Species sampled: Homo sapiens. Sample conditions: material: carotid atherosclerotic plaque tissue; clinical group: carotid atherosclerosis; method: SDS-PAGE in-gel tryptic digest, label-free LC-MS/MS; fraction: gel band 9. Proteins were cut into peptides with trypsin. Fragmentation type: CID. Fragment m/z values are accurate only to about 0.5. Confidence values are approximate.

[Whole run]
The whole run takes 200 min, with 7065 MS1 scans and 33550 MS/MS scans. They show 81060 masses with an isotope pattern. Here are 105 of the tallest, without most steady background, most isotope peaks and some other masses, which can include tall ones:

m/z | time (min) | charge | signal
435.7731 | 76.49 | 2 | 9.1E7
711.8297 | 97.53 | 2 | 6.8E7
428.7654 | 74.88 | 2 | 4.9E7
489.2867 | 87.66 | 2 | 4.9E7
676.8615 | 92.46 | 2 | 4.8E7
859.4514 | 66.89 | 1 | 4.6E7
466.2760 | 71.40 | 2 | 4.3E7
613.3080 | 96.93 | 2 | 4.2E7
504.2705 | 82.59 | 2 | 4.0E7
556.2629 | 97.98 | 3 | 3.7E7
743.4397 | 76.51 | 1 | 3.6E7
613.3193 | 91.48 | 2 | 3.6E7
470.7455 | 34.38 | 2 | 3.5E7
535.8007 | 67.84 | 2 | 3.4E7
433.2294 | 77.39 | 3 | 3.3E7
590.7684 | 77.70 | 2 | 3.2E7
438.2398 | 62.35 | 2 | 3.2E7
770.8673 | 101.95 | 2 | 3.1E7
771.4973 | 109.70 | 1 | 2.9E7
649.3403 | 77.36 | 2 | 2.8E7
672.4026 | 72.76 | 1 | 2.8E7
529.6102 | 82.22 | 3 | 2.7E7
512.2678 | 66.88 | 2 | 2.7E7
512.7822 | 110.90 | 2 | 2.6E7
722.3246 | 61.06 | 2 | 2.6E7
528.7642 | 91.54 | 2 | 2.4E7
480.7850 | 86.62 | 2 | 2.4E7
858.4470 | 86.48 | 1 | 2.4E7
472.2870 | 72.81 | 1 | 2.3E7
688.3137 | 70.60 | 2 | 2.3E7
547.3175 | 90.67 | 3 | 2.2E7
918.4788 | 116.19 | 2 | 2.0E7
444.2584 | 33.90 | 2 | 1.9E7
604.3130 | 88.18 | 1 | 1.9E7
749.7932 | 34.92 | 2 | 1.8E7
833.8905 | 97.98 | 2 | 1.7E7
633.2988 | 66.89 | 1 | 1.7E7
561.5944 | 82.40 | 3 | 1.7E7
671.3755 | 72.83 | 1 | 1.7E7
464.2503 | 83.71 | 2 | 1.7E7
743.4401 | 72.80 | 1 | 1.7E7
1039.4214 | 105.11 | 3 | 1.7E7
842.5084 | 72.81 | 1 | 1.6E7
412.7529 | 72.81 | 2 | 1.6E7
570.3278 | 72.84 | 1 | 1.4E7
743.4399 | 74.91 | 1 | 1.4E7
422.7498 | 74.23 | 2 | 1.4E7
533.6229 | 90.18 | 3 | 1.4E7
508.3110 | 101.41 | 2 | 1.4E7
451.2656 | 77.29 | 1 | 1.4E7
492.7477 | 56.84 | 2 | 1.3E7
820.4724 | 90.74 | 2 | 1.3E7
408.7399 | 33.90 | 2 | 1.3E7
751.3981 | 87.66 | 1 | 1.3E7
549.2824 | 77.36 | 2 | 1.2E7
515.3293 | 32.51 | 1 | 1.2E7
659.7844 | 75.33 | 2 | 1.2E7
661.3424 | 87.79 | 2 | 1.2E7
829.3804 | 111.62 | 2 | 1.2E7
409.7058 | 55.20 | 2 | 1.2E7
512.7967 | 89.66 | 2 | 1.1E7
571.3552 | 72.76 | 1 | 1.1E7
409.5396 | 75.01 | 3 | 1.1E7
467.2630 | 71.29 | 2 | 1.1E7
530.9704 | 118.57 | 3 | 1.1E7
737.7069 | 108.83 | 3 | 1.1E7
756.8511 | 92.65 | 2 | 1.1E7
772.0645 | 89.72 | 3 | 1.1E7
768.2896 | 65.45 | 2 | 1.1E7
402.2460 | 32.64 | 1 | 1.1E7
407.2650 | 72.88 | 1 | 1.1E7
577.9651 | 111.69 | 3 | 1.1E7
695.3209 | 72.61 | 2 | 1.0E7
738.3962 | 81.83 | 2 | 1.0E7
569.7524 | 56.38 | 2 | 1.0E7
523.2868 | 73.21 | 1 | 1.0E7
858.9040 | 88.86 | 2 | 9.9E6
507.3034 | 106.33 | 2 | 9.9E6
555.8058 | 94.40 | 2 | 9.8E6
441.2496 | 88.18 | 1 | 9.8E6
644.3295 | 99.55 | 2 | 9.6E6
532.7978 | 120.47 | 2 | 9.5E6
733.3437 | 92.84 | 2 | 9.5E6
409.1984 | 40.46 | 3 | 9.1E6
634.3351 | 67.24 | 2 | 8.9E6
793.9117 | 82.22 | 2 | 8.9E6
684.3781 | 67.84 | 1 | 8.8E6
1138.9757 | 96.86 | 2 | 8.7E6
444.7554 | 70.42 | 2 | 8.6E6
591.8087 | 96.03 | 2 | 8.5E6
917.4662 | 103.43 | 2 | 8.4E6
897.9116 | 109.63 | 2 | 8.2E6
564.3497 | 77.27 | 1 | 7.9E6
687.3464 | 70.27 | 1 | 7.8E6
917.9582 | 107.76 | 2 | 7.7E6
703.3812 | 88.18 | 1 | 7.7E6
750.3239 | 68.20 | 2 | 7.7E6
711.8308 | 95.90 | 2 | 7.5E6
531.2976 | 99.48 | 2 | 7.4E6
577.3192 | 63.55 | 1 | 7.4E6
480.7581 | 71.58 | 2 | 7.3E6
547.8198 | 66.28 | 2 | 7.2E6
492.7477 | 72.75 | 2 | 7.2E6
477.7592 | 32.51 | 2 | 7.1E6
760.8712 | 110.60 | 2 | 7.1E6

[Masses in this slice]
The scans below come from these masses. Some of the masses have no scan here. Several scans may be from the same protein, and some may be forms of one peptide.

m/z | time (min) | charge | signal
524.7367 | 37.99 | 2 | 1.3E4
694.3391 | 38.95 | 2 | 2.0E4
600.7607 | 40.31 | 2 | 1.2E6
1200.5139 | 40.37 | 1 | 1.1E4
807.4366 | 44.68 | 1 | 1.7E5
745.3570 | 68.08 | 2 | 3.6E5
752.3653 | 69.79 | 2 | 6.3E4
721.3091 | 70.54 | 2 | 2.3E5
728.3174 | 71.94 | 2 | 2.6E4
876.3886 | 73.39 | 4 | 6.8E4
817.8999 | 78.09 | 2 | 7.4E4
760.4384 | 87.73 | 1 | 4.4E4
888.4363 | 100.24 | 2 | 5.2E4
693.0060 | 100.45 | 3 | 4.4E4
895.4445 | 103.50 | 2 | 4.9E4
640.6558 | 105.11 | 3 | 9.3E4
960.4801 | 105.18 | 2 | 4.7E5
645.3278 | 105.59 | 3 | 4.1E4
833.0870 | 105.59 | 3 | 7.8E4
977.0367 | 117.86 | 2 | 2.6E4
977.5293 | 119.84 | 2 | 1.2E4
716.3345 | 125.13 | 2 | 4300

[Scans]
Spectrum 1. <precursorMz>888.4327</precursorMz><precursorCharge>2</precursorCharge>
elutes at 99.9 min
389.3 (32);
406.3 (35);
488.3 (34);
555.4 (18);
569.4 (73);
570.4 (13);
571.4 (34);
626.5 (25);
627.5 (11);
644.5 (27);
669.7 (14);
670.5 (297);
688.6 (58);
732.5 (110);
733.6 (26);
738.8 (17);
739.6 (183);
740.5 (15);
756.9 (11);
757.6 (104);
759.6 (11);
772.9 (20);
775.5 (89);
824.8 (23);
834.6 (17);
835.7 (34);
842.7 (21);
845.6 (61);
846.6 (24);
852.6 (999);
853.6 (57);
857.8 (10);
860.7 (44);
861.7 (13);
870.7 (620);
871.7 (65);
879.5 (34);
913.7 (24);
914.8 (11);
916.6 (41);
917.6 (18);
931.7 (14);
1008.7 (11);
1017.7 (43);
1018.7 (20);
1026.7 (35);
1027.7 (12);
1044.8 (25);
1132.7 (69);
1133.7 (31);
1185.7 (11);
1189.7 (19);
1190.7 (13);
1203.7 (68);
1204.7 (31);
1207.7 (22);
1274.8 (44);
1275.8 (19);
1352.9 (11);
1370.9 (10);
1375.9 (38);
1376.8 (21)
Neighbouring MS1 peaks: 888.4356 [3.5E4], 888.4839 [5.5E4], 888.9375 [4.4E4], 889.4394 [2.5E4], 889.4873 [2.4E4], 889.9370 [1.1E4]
Annotation: y3-NH3+ at 389.3; y3+ at 406.3; b5+ at 488.3; y4+ at 569.4; y4+ M+1 at 570.4; y5+ at 732.5; y5+ M+1 at 733.6; b11-H2O+ at 1026.7; b11-H2O+ M+1 at 1027.7; b11+ at 1044.8; b12+ at 1207.7
Best match: LSSVTAVDTAVYYC(cam)AR
Certainty: 0.85
From: Immunoglobulin heavy variable 4-28 (IGHV4-28, A0A0C4DH34)

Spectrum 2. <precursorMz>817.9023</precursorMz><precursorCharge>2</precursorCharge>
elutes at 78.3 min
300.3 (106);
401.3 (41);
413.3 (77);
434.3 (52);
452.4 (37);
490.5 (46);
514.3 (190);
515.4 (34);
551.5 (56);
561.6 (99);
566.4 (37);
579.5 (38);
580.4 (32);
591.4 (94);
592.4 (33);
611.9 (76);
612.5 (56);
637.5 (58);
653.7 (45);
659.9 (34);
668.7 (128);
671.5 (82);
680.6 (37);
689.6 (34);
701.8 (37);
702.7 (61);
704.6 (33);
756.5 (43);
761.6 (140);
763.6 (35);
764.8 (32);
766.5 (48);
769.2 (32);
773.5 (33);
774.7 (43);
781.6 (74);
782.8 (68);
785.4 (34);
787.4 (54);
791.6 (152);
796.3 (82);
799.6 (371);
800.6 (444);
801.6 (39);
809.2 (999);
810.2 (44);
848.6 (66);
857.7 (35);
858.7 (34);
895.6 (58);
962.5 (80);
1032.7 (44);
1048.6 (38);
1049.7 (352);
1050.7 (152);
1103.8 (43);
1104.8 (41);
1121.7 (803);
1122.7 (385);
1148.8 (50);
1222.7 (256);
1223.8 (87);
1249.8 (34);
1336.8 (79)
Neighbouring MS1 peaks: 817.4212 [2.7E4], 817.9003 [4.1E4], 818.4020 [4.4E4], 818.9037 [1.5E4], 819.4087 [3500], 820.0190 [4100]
Annotation: y3-H2O+ at 401.3; y4+ at 490.5; y5+ at 591.4; y5+ M+1 at 592.4; y6+ at 704.6; y7+ at 761.6; b8+ at 787.4; precursor-H2O++ at 809.2; y8+ at 848.6; y9+ at 962.5; y10-NH3+ at 1032.7; y10+ at 1049.7; y10+ M+1 at 1050.7; y11+ at 1148.8; y12+ at 1249.8; y13+ at 1336.8
Best match: QGLSTVSNSGLTAEDR
Certainty: 0.99
From: Galactose-3-O-sulfotransferase 4 (GAL3ST4, Q96RP7)

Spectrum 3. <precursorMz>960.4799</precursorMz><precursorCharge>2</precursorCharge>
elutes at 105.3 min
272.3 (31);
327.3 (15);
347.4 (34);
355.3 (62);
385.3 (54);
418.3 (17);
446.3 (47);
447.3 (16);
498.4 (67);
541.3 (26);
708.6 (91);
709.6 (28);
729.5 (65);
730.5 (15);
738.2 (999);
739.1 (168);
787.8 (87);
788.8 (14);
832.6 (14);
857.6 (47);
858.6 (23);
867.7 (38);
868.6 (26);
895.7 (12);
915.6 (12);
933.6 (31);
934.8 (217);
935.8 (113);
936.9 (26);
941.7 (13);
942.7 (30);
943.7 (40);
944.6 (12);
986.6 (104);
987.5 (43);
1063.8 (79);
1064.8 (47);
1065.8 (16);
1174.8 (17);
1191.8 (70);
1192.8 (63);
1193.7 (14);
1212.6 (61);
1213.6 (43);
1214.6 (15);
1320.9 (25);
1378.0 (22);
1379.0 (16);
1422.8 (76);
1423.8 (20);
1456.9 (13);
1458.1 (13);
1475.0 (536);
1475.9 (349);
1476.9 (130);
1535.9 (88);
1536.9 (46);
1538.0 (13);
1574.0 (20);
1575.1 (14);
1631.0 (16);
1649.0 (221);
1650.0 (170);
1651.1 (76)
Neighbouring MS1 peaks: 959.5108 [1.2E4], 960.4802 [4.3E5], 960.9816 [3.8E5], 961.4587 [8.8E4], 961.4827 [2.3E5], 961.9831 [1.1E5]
Annotation: y2+ at 272.3; b3+ at 347.4; y3+ at 385.3; b4+ at 446.3; b4+ M+1 at 447.3; y4+ at 498.4; y6+ at 708.6; y6+ M+1 at 709.6; b7+ at 729.5; b7+ M+1 at 730.5; y13++ at 738.2; y14++ at 787.8; b8+ at 857.6; b8+ M+1 at 858.6; y15++ at 867.7; y8+ at 934.8; y8+ M+1 at 935.8; b9+ at 986.6; b9+ M+1 at 987.5; y9+ at 1063.8; y9+ M+1 at 1064.8; y10+ at 1191.8; y10+ M+1 at 1192.8; b11+ at 1212.6; b11+ M+1 at 1213.6; y11+ at 1320.9; y12+ at 1378.0; y12+ M+1 at 1379.0; b13+ at 1422.8; b13+ M+1 at 1423.8; y13+ at 1475.0; y13+ M+1 at 1475.9; b14+ at 1535.9; b14+ M+1 at 1536.9; y14+ at 1574.0; y14+ M+1 at 1575.1; b15+ at 1649.0; b15+ M+1 at 1650.0
Best match: GEC(cam)VPGEQEPEPILIPR
Certainty: 0.99
From: Protein AMBP (AMBP, P02760)

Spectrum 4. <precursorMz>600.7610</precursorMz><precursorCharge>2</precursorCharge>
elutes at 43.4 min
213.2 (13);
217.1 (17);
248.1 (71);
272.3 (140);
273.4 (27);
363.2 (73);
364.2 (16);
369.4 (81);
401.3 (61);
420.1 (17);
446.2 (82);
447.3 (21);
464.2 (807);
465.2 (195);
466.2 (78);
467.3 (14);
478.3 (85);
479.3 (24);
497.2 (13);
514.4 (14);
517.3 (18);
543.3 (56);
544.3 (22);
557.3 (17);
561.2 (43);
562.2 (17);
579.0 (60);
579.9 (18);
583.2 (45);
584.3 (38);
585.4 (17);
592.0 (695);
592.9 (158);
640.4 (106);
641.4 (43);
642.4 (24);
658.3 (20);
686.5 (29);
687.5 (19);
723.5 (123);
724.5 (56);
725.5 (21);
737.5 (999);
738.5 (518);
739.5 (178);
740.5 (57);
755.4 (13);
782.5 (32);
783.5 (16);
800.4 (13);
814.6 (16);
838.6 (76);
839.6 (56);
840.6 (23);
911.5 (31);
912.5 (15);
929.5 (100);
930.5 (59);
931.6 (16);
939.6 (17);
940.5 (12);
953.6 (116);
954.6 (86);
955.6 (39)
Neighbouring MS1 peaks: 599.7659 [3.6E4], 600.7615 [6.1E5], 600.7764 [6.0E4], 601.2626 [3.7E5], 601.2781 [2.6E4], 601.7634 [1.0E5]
Annotation: b2+ at 248.1; y2+ at 272.3; b3+ at 363.2; b3+ M+1 at 364.2; y6++ at 369.4; b4-H2O+ or y3+ at 446.2; b4+ at 464.2; b4+ M+1 at 465.2; b5+ at 561.2; b5+ M+1 at 562.2; precursor-H2O++ at 592.0; y5+ at 640.4; y5+ M+1 at 641.4; b6+ at 658.3; y6+ at 737.5; y6+ M+1 at 738.5; b7+ at 755.4; y7+ at 838.6; b8-H2O+ at 911.5; b8-H2O+ M+1 at 912.5; b8+ at 929.5; b8+ M+1 at 930.5; y8+ at 953.6; y8+ M+1 at 954.6
Best match: SC(cam)DTPPPC(pam)PR
Certainty: 0.90
From: Immunoglobulin heavy constant gamma 3 (IGHG3, P01860)

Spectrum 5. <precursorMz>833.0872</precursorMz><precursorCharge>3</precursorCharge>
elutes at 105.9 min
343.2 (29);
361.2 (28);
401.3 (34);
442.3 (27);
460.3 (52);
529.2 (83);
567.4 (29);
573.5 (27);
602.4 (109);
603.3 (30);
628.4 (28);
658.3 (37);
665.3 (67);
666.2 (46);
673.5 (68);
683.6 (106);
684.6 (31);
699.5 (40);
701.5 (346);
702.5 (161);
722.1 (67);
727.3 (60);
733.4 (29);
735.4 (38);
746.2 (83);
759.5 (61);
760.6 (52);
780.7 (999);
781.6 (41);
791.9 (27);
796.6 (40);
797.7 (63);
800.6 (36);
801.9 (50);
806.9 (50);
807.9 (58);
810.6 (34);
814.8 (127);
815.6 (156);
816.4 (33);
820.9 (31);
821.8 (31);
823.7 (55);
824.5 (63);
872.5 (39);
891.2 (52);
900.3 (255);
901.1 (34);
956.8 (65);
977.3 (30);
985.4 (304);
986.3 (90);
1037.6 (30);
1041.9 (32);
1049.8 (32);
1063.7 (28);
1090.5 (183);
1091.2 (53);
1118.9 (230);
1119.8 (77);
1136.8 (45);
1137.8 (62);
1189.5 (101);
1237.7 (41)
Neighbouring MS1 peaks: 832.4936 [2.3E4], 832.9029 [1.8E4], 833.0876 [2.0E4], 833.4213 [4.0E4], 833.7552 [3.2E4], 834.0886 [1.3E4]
Annotation: b5+ at 529.2; y6+ at 658.3; y12++ at 665.3; b7+ at 699.5; y22+++ at 746.2; y15++ at 806.9; y8+ at 872.5; y17++ at 900.3; y19++ at 985.4; y21++ at 1090.5; y22++ at 1118.9
Best match: C(pam)SGPLGIEGGIISNQQITASSTHR
Certainty: 0.70
From: EGF-like repeat and discoidin I-like domain-containing protein 3 (EDIL3, O43854), if the peptide is right

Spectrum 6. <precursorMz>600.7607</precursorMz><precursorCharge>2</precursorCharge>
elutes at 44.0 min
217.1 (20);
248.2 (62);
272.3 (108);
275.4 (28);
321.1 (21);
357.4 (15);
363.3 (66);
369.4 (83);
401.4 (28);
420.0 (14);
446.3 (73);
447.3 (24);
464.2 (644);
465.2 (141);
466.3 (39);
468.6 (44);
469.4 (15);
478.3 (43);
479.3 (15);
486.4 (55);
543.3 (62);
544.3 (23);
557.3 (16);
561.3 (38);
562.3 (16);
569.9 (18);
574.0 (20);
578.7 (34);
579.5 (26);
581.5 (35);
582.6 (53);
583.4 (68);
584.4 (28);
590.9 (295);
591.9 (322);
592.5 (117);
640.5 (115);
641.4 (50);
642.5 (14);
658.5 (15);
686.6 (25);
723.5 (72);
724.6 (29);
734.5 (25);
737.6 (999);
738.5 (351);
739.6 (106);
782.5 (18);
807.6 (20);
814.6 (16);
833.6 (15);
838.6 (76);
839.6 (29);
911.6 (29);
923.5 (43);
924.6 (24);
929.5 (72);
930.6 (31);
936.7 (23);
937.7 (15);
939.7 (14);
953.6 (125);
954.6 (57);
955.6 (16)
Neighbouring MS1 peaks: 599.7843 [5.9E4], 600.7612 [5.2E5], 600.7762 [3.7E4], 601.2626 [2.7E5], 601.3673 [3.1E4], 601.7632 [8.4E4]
The same precursor as scan 4. The peaks in common include scan 4's b5+, b8+, y2+, y5+, y6+, y6++, y7+ and y8+.
Annotation: b2+ at 248.2; y2+ at 272.3; b3+ at 363.3; y6++ at 369.4; b4+ at 464.2; b4+ M+1 at 465.2; b5+ at 561.3; b5+ M+1 at 562.3; precursor-H2O++ at 591.9; y5+ at 640.5; y5+ M+1 at 641.4; y6+ at 737.6; y6+ M+1 at 738.5; y7+ at 838.6; y7+ M+1 at 839.6; b8-H2O+ at 911.6; b8+ at 929.5; b8+ M+1 at 930.6; y8+ at 953.6; y8+ M+1 at 954.6
Best match: SC(cam)DTPPPC(pam)PR
Certainty: 0.70
From: Immunoglobulin heavy constant gamma 3 (IGHG3, P01860), if the peptide is right

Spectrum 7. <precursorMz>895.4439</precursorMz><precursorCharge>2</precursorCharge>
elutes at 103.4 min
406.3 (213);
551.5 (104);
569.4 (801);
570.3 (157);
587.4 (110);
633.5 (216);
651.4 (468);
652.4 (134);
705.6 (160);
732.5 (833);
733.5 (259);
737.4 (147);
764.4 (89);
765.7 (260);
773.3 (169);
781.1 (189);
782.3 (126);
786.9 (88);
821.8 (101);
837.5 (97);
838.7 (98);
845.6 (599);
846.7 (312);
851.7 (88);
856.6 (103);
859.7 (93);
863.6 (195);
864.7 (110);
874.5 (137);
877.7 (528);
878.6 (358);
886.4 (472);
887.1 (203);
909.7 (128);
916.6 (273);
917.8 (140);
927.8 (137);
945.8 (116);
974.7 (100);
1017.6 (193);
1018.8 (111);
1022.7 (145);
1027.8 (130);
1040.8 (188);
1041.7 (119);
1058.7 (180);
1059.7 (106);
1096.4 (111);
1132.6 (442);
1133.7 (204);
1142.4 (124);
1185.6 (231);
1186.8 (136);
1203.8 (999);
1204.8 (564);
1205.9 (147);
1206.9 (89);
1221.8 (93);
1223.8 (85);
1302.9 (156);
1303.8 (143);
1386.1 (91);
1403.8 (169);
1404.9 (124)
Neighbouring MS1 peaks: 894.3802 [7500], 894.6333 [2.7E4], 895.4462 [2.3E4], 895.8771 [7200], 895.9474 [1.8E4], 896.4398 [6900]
Annotation: b6+ at 587.4; y6+ at 845.6; y6+ M+1 at 846.7; b9-H2O+ at 856.6; b9+ at 874.5; precursor-H2O++ at 886.4; y7+ at 916.6; y7+ M+1 at 917.8; b10+ at 945.8; y8+ at 1017.6; y8+ M+1 at 1018.8; y9+ at 1132.6; y9+ M+1 at 1133.7; y10+ at 1203.8; y10+ M+1 at 1204.8; y11+ at 1302.9; y11+ M+1 at 1303.8; y12+ at 1403.8; y12+ M+1 at 1404.9
Best match: LSSVTVADTAVYYC(pam)AR
Certainty: 0.30
Lower-ranked matches: LSSVTAVDTAVYYC(pam)AR, probability 0.10

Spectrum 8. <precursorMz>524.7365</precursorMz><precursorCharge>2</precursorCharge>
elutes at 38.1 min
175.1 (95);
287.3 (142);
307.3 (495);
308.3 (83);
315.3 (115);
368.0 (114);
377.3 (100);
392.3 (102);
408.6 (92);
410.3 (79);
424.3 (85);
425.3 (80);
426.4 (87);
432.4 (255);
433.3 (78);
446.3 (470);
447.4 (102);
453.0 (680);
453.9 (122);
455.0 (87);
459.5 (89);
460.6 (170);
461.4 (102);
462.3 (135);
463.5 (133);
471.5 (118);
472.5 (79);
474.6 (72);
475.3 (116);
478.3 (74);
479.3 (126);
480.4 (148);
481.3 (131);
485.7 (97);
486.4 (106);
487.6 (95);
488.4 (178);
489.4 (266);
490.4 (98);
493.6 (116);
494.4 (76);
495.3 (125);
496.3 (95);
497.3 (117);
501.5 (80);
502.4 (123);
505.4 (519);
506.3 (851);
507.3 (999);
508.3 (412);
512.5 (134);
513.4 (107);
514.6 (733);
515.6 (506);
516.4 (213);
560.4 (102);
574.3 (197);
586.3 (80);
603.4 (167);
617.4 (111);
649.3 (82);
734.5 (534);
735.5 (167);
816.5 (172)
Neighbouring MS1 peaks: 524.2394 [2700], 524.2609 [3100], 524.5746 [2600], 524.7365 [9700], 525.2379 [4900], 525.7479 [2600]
Annotation: y1+ at 175.1; b4+ at 315.3; y5++ at 368.0; y6++ at 424.3; y3+ at 432.4; y3+ M+1 at 433.3; y7++ at 453.0; b5+ at 489.4; b5+ M+1 at 490.4; y4+ at 560.4; b6+ at 617.4; y5+ at 734.5; y5+ M+1 at 735.5
Best match: SGGLC(pam)QPC(cam)R
Certainty: 0.90
From: Properdin (CFP, P27918)

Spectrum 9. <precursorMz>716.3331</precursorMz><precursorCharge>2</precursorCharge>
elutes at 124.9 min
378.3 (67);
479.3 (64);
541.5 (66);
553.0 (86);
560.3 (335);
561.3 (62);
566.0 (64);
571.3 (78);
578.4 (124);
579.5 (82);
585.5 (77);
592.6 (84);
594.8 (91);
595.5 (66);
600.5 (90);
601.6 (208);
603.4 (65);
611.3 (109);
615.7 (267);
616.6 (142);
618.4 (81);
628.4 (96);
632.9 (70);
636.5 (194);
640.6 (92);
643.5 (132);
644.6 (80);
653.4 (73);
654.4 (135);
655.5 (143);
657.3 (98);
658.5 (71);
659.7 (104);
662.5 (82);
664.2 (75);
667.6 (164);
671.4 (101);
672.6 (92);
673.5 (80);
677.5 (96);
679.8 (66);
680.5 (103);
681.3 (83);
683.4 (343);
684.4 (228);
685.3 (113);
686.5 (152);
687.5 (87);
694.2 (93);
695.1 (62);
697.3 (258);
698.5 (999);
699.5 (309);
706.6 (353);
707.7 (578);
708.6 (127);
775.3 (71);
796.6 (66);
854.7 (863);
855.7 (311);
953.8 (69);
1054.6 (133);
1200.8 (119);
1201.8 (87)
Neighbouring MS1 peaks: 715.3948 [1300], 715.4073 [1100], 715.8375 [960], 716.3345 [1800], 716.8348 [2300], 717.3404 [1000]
Annotation: b3+ at 378.3; b4+ at 479.3; b5-H2O+ at 560.3; b5-H2O+ M+1 at 561.3; b5+ at 578.4; y10++ at 601.6; y5-H2O+ at 618.4; y5+ at 636.5; b7+ at 796.6; y7+ at 854.7; y7+ M+1 at 855.7; y8+ at 953.8; y9+ at 1054.6; b10+ at 1200.8
Best match: MVM(ox)TVFAC(cam)LMGR
Certainty: 0.85
Lower-ranked matches: M(ox)VMTVFAC(cam)LMGR, probability 0.15
From: Plastin-3 (PLS3, P13797)

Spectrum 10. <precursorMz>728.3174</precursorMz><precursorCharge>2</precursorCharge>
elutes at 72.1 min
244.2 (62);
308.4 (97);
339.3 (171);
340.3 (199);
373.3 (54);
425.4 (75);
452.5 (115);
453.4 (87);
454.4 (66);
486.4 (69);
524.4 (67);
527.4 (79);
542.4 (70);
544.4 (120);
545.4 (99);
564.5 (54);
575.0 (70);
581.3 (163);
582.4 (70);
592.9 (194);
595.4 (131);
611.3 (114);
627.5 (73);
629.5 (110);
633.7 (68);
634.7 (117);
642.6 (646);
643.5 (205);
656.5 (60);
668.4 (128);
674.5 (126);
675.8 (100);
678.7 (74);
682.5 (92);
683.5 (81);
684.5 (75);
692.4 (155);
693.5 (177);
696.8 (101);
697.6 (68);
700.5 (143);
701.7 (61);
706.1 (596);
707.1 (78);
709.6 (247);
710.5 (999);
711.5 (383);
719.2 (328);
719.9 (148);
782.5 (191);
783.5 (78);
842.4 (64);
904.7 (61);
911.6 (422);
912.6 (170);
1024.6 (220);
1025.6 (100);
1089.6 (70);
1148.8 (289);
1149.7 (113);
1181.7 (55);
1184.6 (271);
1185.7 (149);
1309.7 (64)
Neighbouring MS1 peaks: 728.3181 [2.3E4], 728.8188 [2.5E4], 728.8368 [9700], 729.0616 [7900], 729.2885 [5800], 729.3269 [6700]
Annotation: a3+ at 244.2; b5-H2O+ at 527.4; b5+ at 545.4; y4-NH3+ at 564.5; y4+ at 581.3; y4+ M+1 at 582.4; y9++ at 592.9; y10++ at 642.6; b6-H2O+ at 656.5; y5+ at 668.4; b6+ at 674.5; precursor-H2O++ at 719.2; y6+ at 782.5; y6+ M+1 at 783.5; y7+ at 911.6; y7+ M+1 at 912.6; y8+ at 1024.6; y8+ M+1 at 1025.6; y9+ at 1184.6; y9+ M+1 at 1185.7; b11+ at 1309.7
Best match: TAVC(cam)IENSC(pam)MEK
Certainty: 0.70
From: Periostin (POSTN, Q15063), if the peptide is right

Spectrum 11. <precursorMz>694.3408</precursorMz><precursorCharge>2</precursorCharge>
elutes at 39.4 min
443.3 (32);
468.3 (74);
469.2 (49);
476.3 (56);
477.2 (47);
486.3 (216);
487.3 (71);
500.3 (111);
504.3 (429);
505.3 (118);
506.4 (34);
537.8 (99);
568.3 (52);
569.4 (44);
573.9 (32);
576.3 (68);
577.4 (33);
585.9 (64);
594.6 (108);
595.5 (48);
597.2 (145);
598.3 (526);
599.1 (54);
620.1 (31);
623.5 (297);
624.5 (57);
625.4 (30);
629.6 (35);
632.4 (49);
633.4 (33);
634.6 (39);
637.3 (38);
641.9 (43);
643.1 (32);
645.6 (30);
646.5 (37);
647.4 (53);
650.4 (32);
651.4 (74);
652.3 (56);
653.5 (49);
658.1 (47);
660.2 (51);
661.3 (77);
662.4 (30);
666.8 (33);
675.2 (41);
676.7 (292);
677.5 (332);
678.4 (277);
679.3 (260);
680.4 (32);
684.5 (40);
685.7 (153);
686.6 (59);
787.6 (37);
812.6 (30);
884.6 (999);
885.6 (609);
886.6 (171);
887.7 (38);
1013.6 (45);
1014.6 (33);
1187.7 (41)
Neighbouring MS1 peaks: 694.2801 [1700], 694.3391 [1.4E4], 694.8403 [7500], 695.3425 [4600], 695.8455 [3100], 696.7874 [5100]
Annotation: a5+ at 476.3; b5-H2O+ at 486.3; b5-H2O+ M+1 at 487.3; b5+ at 504.3; b5+ M+1 at 505.3; y6+ at 576.3; y6+ M+1 at 577.4; y12++ at 594.6; b8+ at 812.6; y9+ at 884.6; y9+ M+1 at 885.6; y10+ at 1013.6; y10+ M+1 at 1014.6; y12+ at 1187.7
Best match: VTSSEPPNPASSSK
Certainty: 0.90
From: UBX domain-containing protein 4 (UBXN4, Q92575)

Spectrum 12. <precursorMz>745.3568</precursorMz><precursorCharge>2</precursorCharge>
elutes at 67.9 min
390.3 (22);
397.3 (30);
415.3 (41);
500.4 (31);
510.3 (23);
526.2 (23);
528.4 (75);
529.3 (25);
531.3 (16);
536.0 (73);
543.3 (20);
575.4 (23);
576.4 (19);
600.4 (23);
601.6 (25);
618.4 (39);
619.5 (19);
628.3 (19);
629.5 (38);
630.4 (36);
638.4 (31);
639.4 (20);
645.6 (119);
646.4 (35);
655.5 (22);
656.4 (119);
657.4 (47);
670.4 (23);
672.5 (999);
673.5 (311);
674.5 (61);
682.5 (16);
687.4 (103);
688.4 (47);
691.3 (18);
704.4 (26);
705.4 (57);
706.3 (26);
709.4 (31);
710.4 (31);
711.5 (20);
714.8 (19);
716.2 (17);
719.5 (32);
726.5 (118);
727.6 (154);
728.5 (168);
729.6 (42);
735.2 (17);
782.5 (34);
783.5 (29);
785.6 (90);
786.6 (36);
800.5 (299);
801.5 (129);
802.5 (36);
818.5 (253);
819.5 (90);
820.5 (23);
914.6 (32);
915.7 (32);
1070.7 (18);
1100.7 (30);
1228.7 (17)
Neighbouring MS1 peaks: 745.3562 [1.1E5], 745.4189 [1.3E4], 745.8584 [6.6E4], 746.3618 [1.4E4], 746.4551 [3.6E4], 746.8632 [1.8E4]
Annotation: y3+ at 390.3; y4-H2O+ at 500.4; y5+ at 575.4; y11++ at 645.6; y6-NH3+ at 655.5; y6+ at 672.5; y6+ M+1 at 673.5; b6-H2O+ at 687.4; b6+ at 705.4; b6+ M+1 at 706.3; y7+ at 785.6; y7+ M+1 at 786.6; b7-H2O+ at 800.5; b7+ at 818.5; b7+ M+1 at 819.5; y8+ at 914.6; b10+ at 1100.7; b11+ at 1228.7
Best match: SISC(cam)QEIPGQQSR
Certainty: 0.99
From: Properdin (CFP, P27918)

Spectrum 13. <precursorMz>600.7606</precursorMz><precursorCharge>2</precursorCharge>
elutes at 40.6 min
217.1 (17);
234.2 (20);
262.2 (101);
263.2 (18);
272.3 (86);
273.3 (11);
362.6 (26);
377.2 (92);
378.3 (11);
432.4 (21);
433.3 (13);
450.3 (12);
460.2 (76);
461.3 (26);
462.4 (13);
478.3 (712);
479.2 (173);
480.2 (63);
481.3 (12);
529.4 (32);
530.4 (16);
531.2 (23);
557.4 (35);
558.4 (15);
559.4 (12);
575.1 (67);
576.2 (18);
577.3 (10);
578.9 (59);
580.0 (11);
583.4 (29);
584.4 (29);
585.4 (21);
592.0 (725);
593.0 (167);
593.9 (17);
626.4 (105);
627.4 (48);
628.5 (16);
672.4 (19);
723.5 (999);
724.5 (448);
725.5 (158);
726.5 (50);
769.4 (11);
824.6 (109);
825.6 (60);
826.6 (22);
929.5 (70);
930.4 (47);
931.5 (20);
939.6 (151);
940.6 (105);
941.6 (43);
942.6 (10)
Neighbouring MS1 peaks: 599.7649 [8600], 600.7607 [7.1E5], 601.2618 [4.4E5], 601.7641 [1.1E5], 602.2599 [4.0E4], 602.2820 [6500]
Annotation: b2+ at 262.2; y2+ at 272.3; b3+ at 377.2; b3+ M+1 at 378.3; y3+ at 432.4; b4-H2O+ at 460.2; b4-H2O+ M+1 at 461.3; b4+ at 478.3; b4+ M+1 at 479.2; y4+ at 529.4; precursor-H2O++ at 592.0; y5+ at 626.4; y5+ M+1 at 627.4; y6+ at 723.5; y6+ M+1 at 724.5; b7+ at 769.4; y7+ at 824.6; y7+ M+1 at 825.6; b8+ at 929.5; b8+ M+1 at 930.4; y8+ at 939.6; y8+ M+1 at 940.6
Best match: SC(pam)DTPPPC(cam)PR
Certainty: 0.75
From: Immunoglobulin heavy constant gamma 3 (IGHG3, P01860), if the peptide is right

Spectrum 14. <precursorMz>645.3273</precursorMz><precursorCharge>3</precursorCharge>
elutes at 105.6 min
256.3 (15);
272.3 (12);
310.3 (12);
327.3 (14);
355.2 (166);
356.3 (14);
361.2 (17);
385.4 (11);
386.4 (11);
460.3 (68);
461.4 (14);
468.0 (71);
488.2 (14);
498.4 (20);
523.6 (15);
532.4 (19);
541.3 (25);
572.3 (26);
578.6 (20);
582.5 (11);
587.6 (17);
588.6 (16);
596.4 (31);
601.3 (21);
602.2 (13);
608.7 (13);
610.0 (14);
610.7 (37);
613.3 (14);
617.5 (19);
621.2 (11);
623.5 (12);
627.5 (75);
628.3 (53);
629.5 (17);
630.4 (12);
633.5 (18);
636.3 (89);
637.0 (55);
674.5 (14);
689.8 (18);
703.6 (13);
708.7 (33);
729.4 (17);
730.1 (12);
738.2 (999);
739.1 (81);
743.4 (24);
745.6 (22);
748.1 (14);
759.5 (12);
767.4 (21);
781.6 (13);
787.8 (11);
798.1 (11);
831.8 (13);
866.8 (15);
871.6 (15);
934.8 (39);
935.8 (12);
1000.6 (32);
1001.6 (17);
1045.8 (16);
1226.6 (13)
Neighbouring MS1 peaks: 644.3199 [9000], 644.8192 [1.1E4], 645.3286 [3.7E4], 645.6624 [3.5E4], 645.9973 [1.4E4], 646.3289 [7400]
Compared with scan 3, the neutral mass is about 14.01 Da heavier. The peaks in common include that scan's y4+, y6+, y8+ and y13++. Shifted by that mass: scan 3's b4+ to 460.3, b7+ to 743.4, b9+ to 1000.6.
Annotation: b4+ at 460.3; b4+ M+1 at 461.4; y8++ at 468.0; y4+ at 498.4; y6+ at 708.7; y13++ at 738.2; b7+ at 743.4; y8+ at 934.8; y8+ M+1 at 935.8; b9+ at 1000.6; b9+ M+1 at 1001.6
Best match: GEC(pam)VPGEQEPEPILIPR
Certainty: 0.70
From: Protein AMBP (AMBP, P02760), if the peptide is right

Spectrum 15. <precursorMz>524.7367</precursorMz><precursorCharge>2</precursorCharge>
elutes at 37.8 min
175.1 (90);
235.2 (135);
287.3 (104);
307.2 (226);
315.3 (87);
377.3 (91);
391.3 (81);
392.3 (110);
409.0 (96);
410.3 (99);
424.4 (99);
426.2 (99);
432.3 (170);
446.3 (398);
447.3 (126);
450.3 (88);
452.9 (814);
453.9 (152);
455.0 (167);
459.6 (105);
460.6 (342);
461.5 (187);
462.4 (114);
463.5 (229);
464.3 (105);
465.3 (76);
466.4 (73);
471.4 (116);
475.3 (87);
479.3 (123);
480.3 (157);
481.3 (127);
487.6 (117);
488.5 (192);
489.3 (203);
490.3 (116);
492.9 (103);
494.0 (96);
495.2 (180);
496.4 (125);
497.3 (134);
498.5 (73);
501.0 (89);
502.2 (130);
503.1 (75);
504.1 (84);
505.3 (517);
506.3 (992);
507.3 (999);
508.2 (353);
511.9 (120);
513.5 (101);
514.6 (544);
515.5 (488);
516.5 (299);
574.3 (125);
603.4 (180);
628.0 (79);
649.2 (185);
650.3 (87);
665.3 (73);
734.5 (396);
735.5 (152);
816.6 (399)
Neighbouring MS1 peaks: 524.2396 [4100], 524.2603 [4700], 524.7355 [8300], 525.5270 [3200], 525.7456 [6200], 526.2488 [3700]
The same precursor as scan 8 and at about the same time. A modification may sit on another residue here, which would move the fragments between the two sites. The peaks in common include scan 8's b4+, y1+, y5+, y6++ and y7++.
Annotation: y1+ at 175.1; b4+ at 315.3; y6++ at 424.4; y3+ at 446.3; y3+ M+1 at 447.3; y7++ at 452.9; b5+ at 475.3; y4+ at 574.3; b6+ at 603.4; y5+ at 734.5; y5+ M+1 at 735.5
Best match: SGGLC(cam)QPC(pam)R
Certainty: 0.75
From: Properdin (CFP, P27918), if the peptide is right

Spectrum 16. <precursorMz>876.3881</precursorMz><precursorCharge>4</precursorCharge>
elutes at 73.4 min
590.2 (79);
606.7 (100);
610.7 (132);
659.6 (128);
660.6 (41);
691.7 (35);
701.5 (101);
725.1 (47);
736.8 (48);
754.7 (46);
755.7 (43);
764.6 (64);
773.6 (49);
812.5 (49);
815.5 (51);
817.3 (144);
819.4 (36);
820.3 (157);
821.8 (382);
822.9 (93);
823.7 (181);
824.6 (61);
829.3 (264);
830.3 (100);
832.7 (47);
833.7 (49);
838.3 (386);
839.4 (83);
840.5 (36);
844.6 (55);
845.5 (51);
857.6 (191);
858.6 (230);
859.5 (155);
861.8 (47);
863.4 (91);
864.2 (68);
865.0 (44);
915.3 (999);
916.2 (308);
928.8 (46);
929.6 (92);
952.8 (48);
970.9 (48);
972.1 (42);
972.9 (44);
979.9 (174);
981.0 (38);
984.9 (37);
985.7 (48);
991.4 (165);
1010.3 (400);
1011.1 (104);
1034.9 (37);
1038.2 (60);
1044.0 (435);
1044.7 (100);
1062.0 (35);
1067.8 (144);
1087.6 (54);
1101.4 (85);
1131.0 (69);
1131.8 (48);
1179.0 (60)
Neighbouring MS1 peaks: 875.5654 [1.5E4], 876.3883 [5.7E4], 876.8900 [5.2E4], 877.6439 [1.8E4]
Annotation: nothing assigned
Best match: no confident match

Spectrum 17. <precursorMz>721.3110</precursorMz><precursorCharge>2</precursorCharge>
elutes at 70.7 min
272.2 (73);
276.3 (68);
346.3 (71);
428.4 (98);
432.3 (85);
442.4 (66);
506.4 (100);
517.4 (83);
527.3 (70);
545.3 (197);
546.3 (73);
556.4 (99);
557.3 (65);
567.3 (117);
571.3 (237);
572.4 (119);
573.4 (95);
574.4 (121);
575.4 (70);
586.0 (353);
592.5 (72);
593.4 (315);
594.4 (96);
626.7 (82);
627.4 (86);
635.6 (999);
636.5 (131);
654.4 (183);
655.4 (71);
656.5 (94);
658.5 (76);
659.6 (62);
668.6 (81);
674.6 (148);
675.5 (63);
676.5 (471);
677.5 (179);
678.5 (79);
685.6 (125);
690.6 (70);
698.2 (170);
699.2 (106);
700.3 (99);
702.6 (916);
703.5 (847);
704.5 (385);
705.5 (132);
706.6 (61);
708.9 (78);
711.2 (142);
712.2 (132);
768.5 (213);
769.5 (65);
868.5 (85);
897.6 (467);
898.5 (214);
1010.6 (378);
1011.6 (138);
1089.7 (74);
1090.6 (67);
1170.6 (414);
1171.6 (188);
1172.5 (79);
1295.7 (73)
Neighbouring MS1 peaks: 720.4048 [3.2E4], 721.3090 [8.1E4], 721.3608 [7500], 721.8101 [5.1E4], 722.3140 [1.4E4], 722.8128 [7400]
Annotation: b3+ at 272.2; y2+ at 276.3; b4+ at 432.3; a5+ at 517.4; b5-H2O+ at 527.3; b5+ at 545.3; b5+ M+1 at 546.3; y4+ at 567.3; y9++ at 586.0; y10++ at 635.6; y5+ at 654.4; y5+ M+1 at 655.4; b6-H2O+ at 656.5; b6+ at 674.6; b6+ M+1 at 675.5; y6+ at 768.5; y6+ M+1 at 769.5; y7+ at 897.6; y7+ M+1 at 898.5; y8+ at 1010.6; y8+ M+1 at 1011.6; y9+ at 1170.6; y9+ M+1 at 1171.6; b11+ at 1295.7
Best match: TAVC(cam)IENSC(cam)MEK
Certainty: 0.99
From: Periostin (POSTN, Q15063)

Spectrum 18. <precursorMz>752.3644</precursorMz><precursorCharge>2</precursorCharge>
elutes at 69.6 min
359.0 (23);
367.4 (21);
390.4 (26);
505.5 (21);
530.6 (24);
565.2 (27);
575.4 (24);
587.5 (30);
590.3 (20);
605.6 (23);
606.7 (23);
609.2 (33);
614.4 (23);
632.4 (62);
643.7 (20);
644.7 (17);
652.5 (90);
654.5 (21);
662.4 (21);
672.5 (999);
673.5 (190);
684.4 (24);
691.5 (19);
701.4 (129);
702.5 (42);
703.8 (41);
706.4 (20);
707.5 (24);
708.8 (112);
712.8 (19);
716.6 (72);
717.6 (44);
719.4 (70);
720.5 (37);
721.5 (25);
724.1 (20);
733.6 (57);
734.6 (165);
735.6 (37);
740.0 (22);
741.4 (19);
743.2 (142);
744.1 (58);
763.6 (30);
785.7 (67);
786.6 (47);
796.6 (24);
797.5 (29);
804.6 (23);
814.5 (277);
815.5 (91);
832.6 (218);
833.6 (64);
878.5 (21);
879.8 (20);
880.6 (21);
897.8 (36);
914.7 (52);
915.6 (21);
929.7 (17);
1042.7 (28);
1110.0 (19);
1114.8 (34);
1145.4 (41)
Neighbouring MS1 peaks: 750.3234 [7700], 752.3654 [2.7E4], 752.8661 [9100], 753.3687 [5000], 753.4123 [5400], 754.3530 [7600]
Relative to scan 12, this peptide measures about 14.02 Da heavier. The peaks in common include scan 12's y3+, y5+, y6+, y7+ and y8+. Shifted by that mass, divided by the ion's charge: that scan's b6+ to 719.4, b7+ to 832.6, b10+ to 1114.8, y11++ to 652.5.
Annotation: y3+ at 390.4; y5+ at 575.4; y11++ at 652.5; y6-H2O+ at 654.5; y6+ at 672.5; y6+ M+1 at 673.5; b6-H2O+ at 701.4; y12++ at 708.8; b6+ at 719.4; b6+ M+1 at 720.5; precursor-H2O++ at 743.2; y7+ at 785.7; b7-H2O+ at 814.5; b7+ at 832.6; b7+ M+1 at 833.6; y8+ at 914.7; y8+ M+1 at 915.6; y9+ at 1042.7; b10+ at 1114.8
Best match: SISC(pam)QEIPGQQSR
Certainty: 0.65
From: Properdin (CFP, P27918), if the peptide is right

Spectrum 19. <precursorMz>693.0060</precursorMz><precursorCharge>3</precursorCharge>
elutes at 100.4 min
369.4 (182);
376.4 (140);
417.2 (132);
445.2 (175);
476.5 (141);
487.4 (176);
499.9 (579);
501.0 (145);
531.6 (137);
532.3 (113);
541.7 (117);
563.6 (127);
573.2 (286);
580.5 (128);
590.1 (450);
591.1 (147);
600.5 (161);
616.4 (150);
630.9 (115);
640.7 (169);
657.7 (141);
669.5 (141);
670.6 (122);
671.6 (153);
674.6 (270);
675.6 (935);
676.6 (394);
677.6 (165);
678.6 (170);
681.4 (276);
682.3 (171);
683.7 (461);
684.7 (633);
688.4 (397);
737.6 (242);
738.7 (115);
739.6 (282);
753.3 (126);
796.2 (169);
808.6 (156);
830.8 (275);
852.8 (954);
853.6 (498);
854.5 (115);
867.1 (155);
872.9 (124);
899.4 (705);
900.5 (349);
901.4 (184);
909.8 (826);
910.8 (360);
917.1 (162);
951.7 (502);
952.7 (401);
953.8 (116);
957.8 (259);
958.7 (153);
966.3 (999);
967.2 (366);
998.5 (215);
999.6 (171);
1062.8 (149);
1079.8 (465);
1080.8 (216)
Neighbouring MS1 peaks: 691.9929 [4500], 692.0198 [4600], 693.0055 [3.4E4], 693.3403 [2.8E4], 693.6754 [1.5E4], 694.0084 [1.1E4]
Annotation: y6++ at 369.4; b4+ at 445.2; y8++ at 476.5; y4+ at 487.4; b9++ at 499.9; y10++ at 590.1; y5+ at 600.5; b6+ at 688.4; y6+ at 737.6; y6+ M+1 at 738.7; b13++ at 739.6; y13++ at 753.3; b14++ at 796.2; y7+ or b15++ at 852.8; b8+ at 899.4; b8+ M+1 at 900.5; b16++ at 909.8; y16++ at 917.1; y8+ at 951.7; b17++ at 966.3; b9+ at 998.5; b9+ M+1 at 999.6; y9+ at 1079.8; y9+ M+1 at 1080.8
Best match: M(ox)D(-h2o)AEQDPNVQVDHLNLLK
Certainty: 0.55
Lower-ranked matches: M(ox)DAE(-h2o)QDPNVQVDHLNLLK, probability 0.20; M(ox)DAEQD(-h2o)PNVQVDHLNLLK, probability 0.15
From: Nucleobindin-1 (NUCB1, Q02818)

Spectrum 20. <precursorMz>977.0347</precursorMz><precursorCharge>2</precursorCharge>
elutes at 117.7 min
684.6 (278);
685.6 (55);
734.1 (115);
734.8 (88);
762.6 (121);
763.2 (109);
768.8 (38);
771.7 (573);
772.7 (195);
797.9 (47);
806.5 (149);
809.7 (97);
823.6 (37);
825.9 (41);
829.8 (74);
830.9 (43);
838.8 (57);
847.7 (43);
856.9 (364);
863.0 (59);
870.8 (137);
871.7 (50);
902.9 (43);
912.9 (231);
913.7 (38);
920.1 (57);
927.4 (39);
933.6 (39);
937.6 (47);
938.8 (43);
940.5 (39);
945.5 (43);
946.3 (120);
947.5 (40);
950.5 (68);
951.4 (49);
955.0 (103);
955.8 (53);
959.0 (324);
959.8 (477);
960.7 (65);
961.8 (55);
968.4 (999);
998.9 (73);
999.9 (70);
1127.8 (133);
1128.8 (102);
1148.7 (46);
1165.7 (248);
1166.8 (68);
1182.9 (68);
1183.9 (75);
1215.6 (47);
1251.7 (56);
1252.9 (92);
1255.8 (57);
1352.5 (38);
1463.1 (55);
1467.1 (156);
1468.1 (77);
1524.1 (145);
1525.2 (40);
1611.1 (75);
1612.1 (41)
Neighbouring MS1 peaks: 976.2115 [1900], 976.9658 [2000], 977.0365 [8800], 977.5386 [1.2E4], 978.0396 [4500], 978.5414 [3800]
Annotation: y6+ at 684.6; y13++ at 734.1; y14++ at 762.6; y7+ at 771.7; y7+ M+1 at 772.7; b8-NH3+ at 809.7; y16++ at 856.9; y8+ at 870.8; y8+ M+1 at 871.7; b9-H2O+ at 937.6; precursor-H2O++ at 968.4; y9+ at 998.9; y10+ at 1127.8; y10+ M+1 at 1128.8; b11-NH3+ at 1165.7; b11-NH3+ M+1 at 1166.8; b11+ at 1182.9; b12-H2O+ at 1251.7; y11+ at 1255.8; y13+ at 1467.1; y13+ M+1 at 1468.1; y14+ at 1524.1; y14+ M+1 at 1525.2; y15+ at 1611.1; y15+ M+1 at 1612.1
Best match: QLTSGPNQEQVSPLTLLK
Certainty: 0.99
From: Alpha-2-antiplasmin (SERPINF2, P08697)

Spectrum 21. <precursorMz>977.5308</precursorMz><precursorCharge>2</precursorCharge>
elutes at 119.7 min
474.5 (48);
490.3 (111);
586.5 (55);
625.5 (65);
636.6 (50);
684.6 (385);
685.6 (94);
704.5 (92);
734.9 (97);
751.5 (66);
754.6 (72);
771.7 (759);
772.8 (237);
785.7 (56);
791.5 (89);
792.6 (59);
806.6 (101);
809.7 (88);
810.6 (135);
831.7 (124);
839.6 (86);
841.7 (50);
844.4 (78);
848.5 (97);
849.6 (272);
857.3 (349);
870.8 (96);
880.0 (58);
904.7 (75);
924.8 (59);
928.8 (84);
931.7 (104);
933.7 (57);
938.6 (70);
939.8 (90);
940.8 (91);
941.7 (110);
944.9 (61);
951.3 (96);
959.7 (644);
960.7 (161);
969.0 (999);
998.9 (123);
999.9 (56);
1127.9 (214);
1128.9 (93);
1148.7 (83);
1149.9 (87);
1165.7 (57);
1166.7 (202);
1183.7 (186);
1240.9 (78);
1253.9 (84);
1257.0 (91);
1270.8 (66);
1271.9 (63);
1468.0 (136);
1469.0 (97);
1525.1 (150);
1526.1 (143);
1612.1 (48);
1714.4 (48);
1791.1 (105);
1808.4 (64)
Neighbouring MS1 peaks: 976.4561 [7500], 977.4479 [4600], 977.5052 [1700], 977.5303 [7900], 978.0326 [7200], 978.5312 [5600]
Compared with scan 20, the neutral mass is about 0.99 Da heavier. Shared peaks include scan 20's y6+, y7+, y8+, y9+, y10+ and y16++.
Annotation: y4+ at 474.5; y6+ at 684.6; y6+ M+1 at 685.6; y13++ at 734.9; y7-NH3+ at 754.6; y7+ at 771.7; y7+ M+1 at 772.8; y15++ at 806.6; b8-H2O+ at 809.7; b8-NH3+ at 810.6; y16++ at 857.3; y8+ at 870.8; b9-H2O+ at 938.6; precursor-H2O++ at 969.0; y9+ at 998.9; y9+ M+1 at 999.9; y10+ at 1127.9; y10+ M+1 at 1128.9; b11-H2O+ at 1165.7; b11-NH3+ at 1166.7; b11+ at 1183.7; y11+ at 1257.0; b12+ at 1270.8; b12+ M+1 at 1271.9; y13+ at 1468.0; y13+ M+1 at 1469.0; y14+ at 1525.1; y14+ M+1 at 1526.1; y15+ at 1612.1; b17-NH3+ at 1791.1
Best match: QLTSGPNQ(deam)EQVSPLTLLK
Certainty: 0.65
Lower-ranked matches: QLTSGPN(deam)QEQVSPLTLLK, probability 0.30
From: Alpha-2-antiplasmin (SERPINF2, P08697)

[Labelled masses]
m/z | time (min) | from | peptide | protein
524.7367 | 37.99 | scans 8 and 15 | SGGLC(pam)QPC(cam)R | CFP
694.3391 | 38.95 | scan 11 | VTSSEPPNPASSSK | UBXN4
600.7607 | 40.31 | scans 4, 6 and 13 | SC(cam)DTPPPC(pam)PR | IGHG3
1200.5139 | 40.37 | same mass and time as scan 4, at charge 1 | SC(cam)DTPPPC(pam)PR | IGHG3
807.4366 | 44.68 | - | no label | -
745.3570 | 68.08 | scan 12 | SISC(cam)QEIPGQQSR | CFP
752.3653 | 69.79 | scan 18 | SISC(pam)QEIPGQQSR (uncertain) | CFP, if the peptide is right
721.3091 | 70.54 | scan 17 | TAVC(cam)IENSC(cam)MEK | POSTN
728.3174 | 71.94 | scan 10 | TAVC(cam)IENSC(pam)MEK (uncertain) | POSTN, if the peptide is right
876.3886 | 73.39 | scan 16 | no label | -
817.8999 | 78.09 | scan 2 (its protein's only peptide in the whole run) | QGLSTVSNSGLTAEDR | GAL3ST4 (rests on one peptide)
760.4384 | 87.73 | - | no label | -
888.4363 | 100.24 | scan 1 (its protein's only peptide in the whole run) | LSSVTAVDTAVYYC(cam)AR | IGHV4-28 (rests on one peptide)
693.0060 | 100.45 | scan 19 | M(ox)D(-h2o)AEQDPNVQVDHLNLLK (site uncertain) | NUCB1
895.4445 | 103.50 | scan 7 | LSSVTVADTAVYYC(pam)AR (only a guess) | -
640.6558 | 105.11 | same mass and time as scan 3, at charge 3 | GEC(cam)VPGEQEPEPILIPR | AMBP
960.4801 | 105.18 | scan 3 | GEC(cam)VPGEQEPEPILIPR | AMBP
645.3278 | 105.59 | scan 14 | GEC(pam)VPGEQEPEPILIPR (uncertain) | AMBP, if the peptide is right
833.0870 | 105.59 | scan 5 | C(pam)SGPLGIEGGIISNQQITASSTHR (uncertain) | EDIL3, if the peptide is right
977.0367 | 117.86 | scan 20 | QLTSGPNQEQVSPLTLLK | SERPINF2
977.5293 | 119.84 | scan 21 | QLTSGPNQ(deam)EQVSPLTLLK (site uncertain) | SERPINF2
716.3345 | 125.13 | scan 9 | MVM(ox)TVFAC(cam)LMGR (site uncertain) | PLS3

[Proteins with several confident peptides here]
- Scans 8 and 12: 2 peptides of Properdin (CFP, P27918). These scans cover residues 68-76 and 334-346 of its 469 residues. Scans 15 and 18 may belong here too.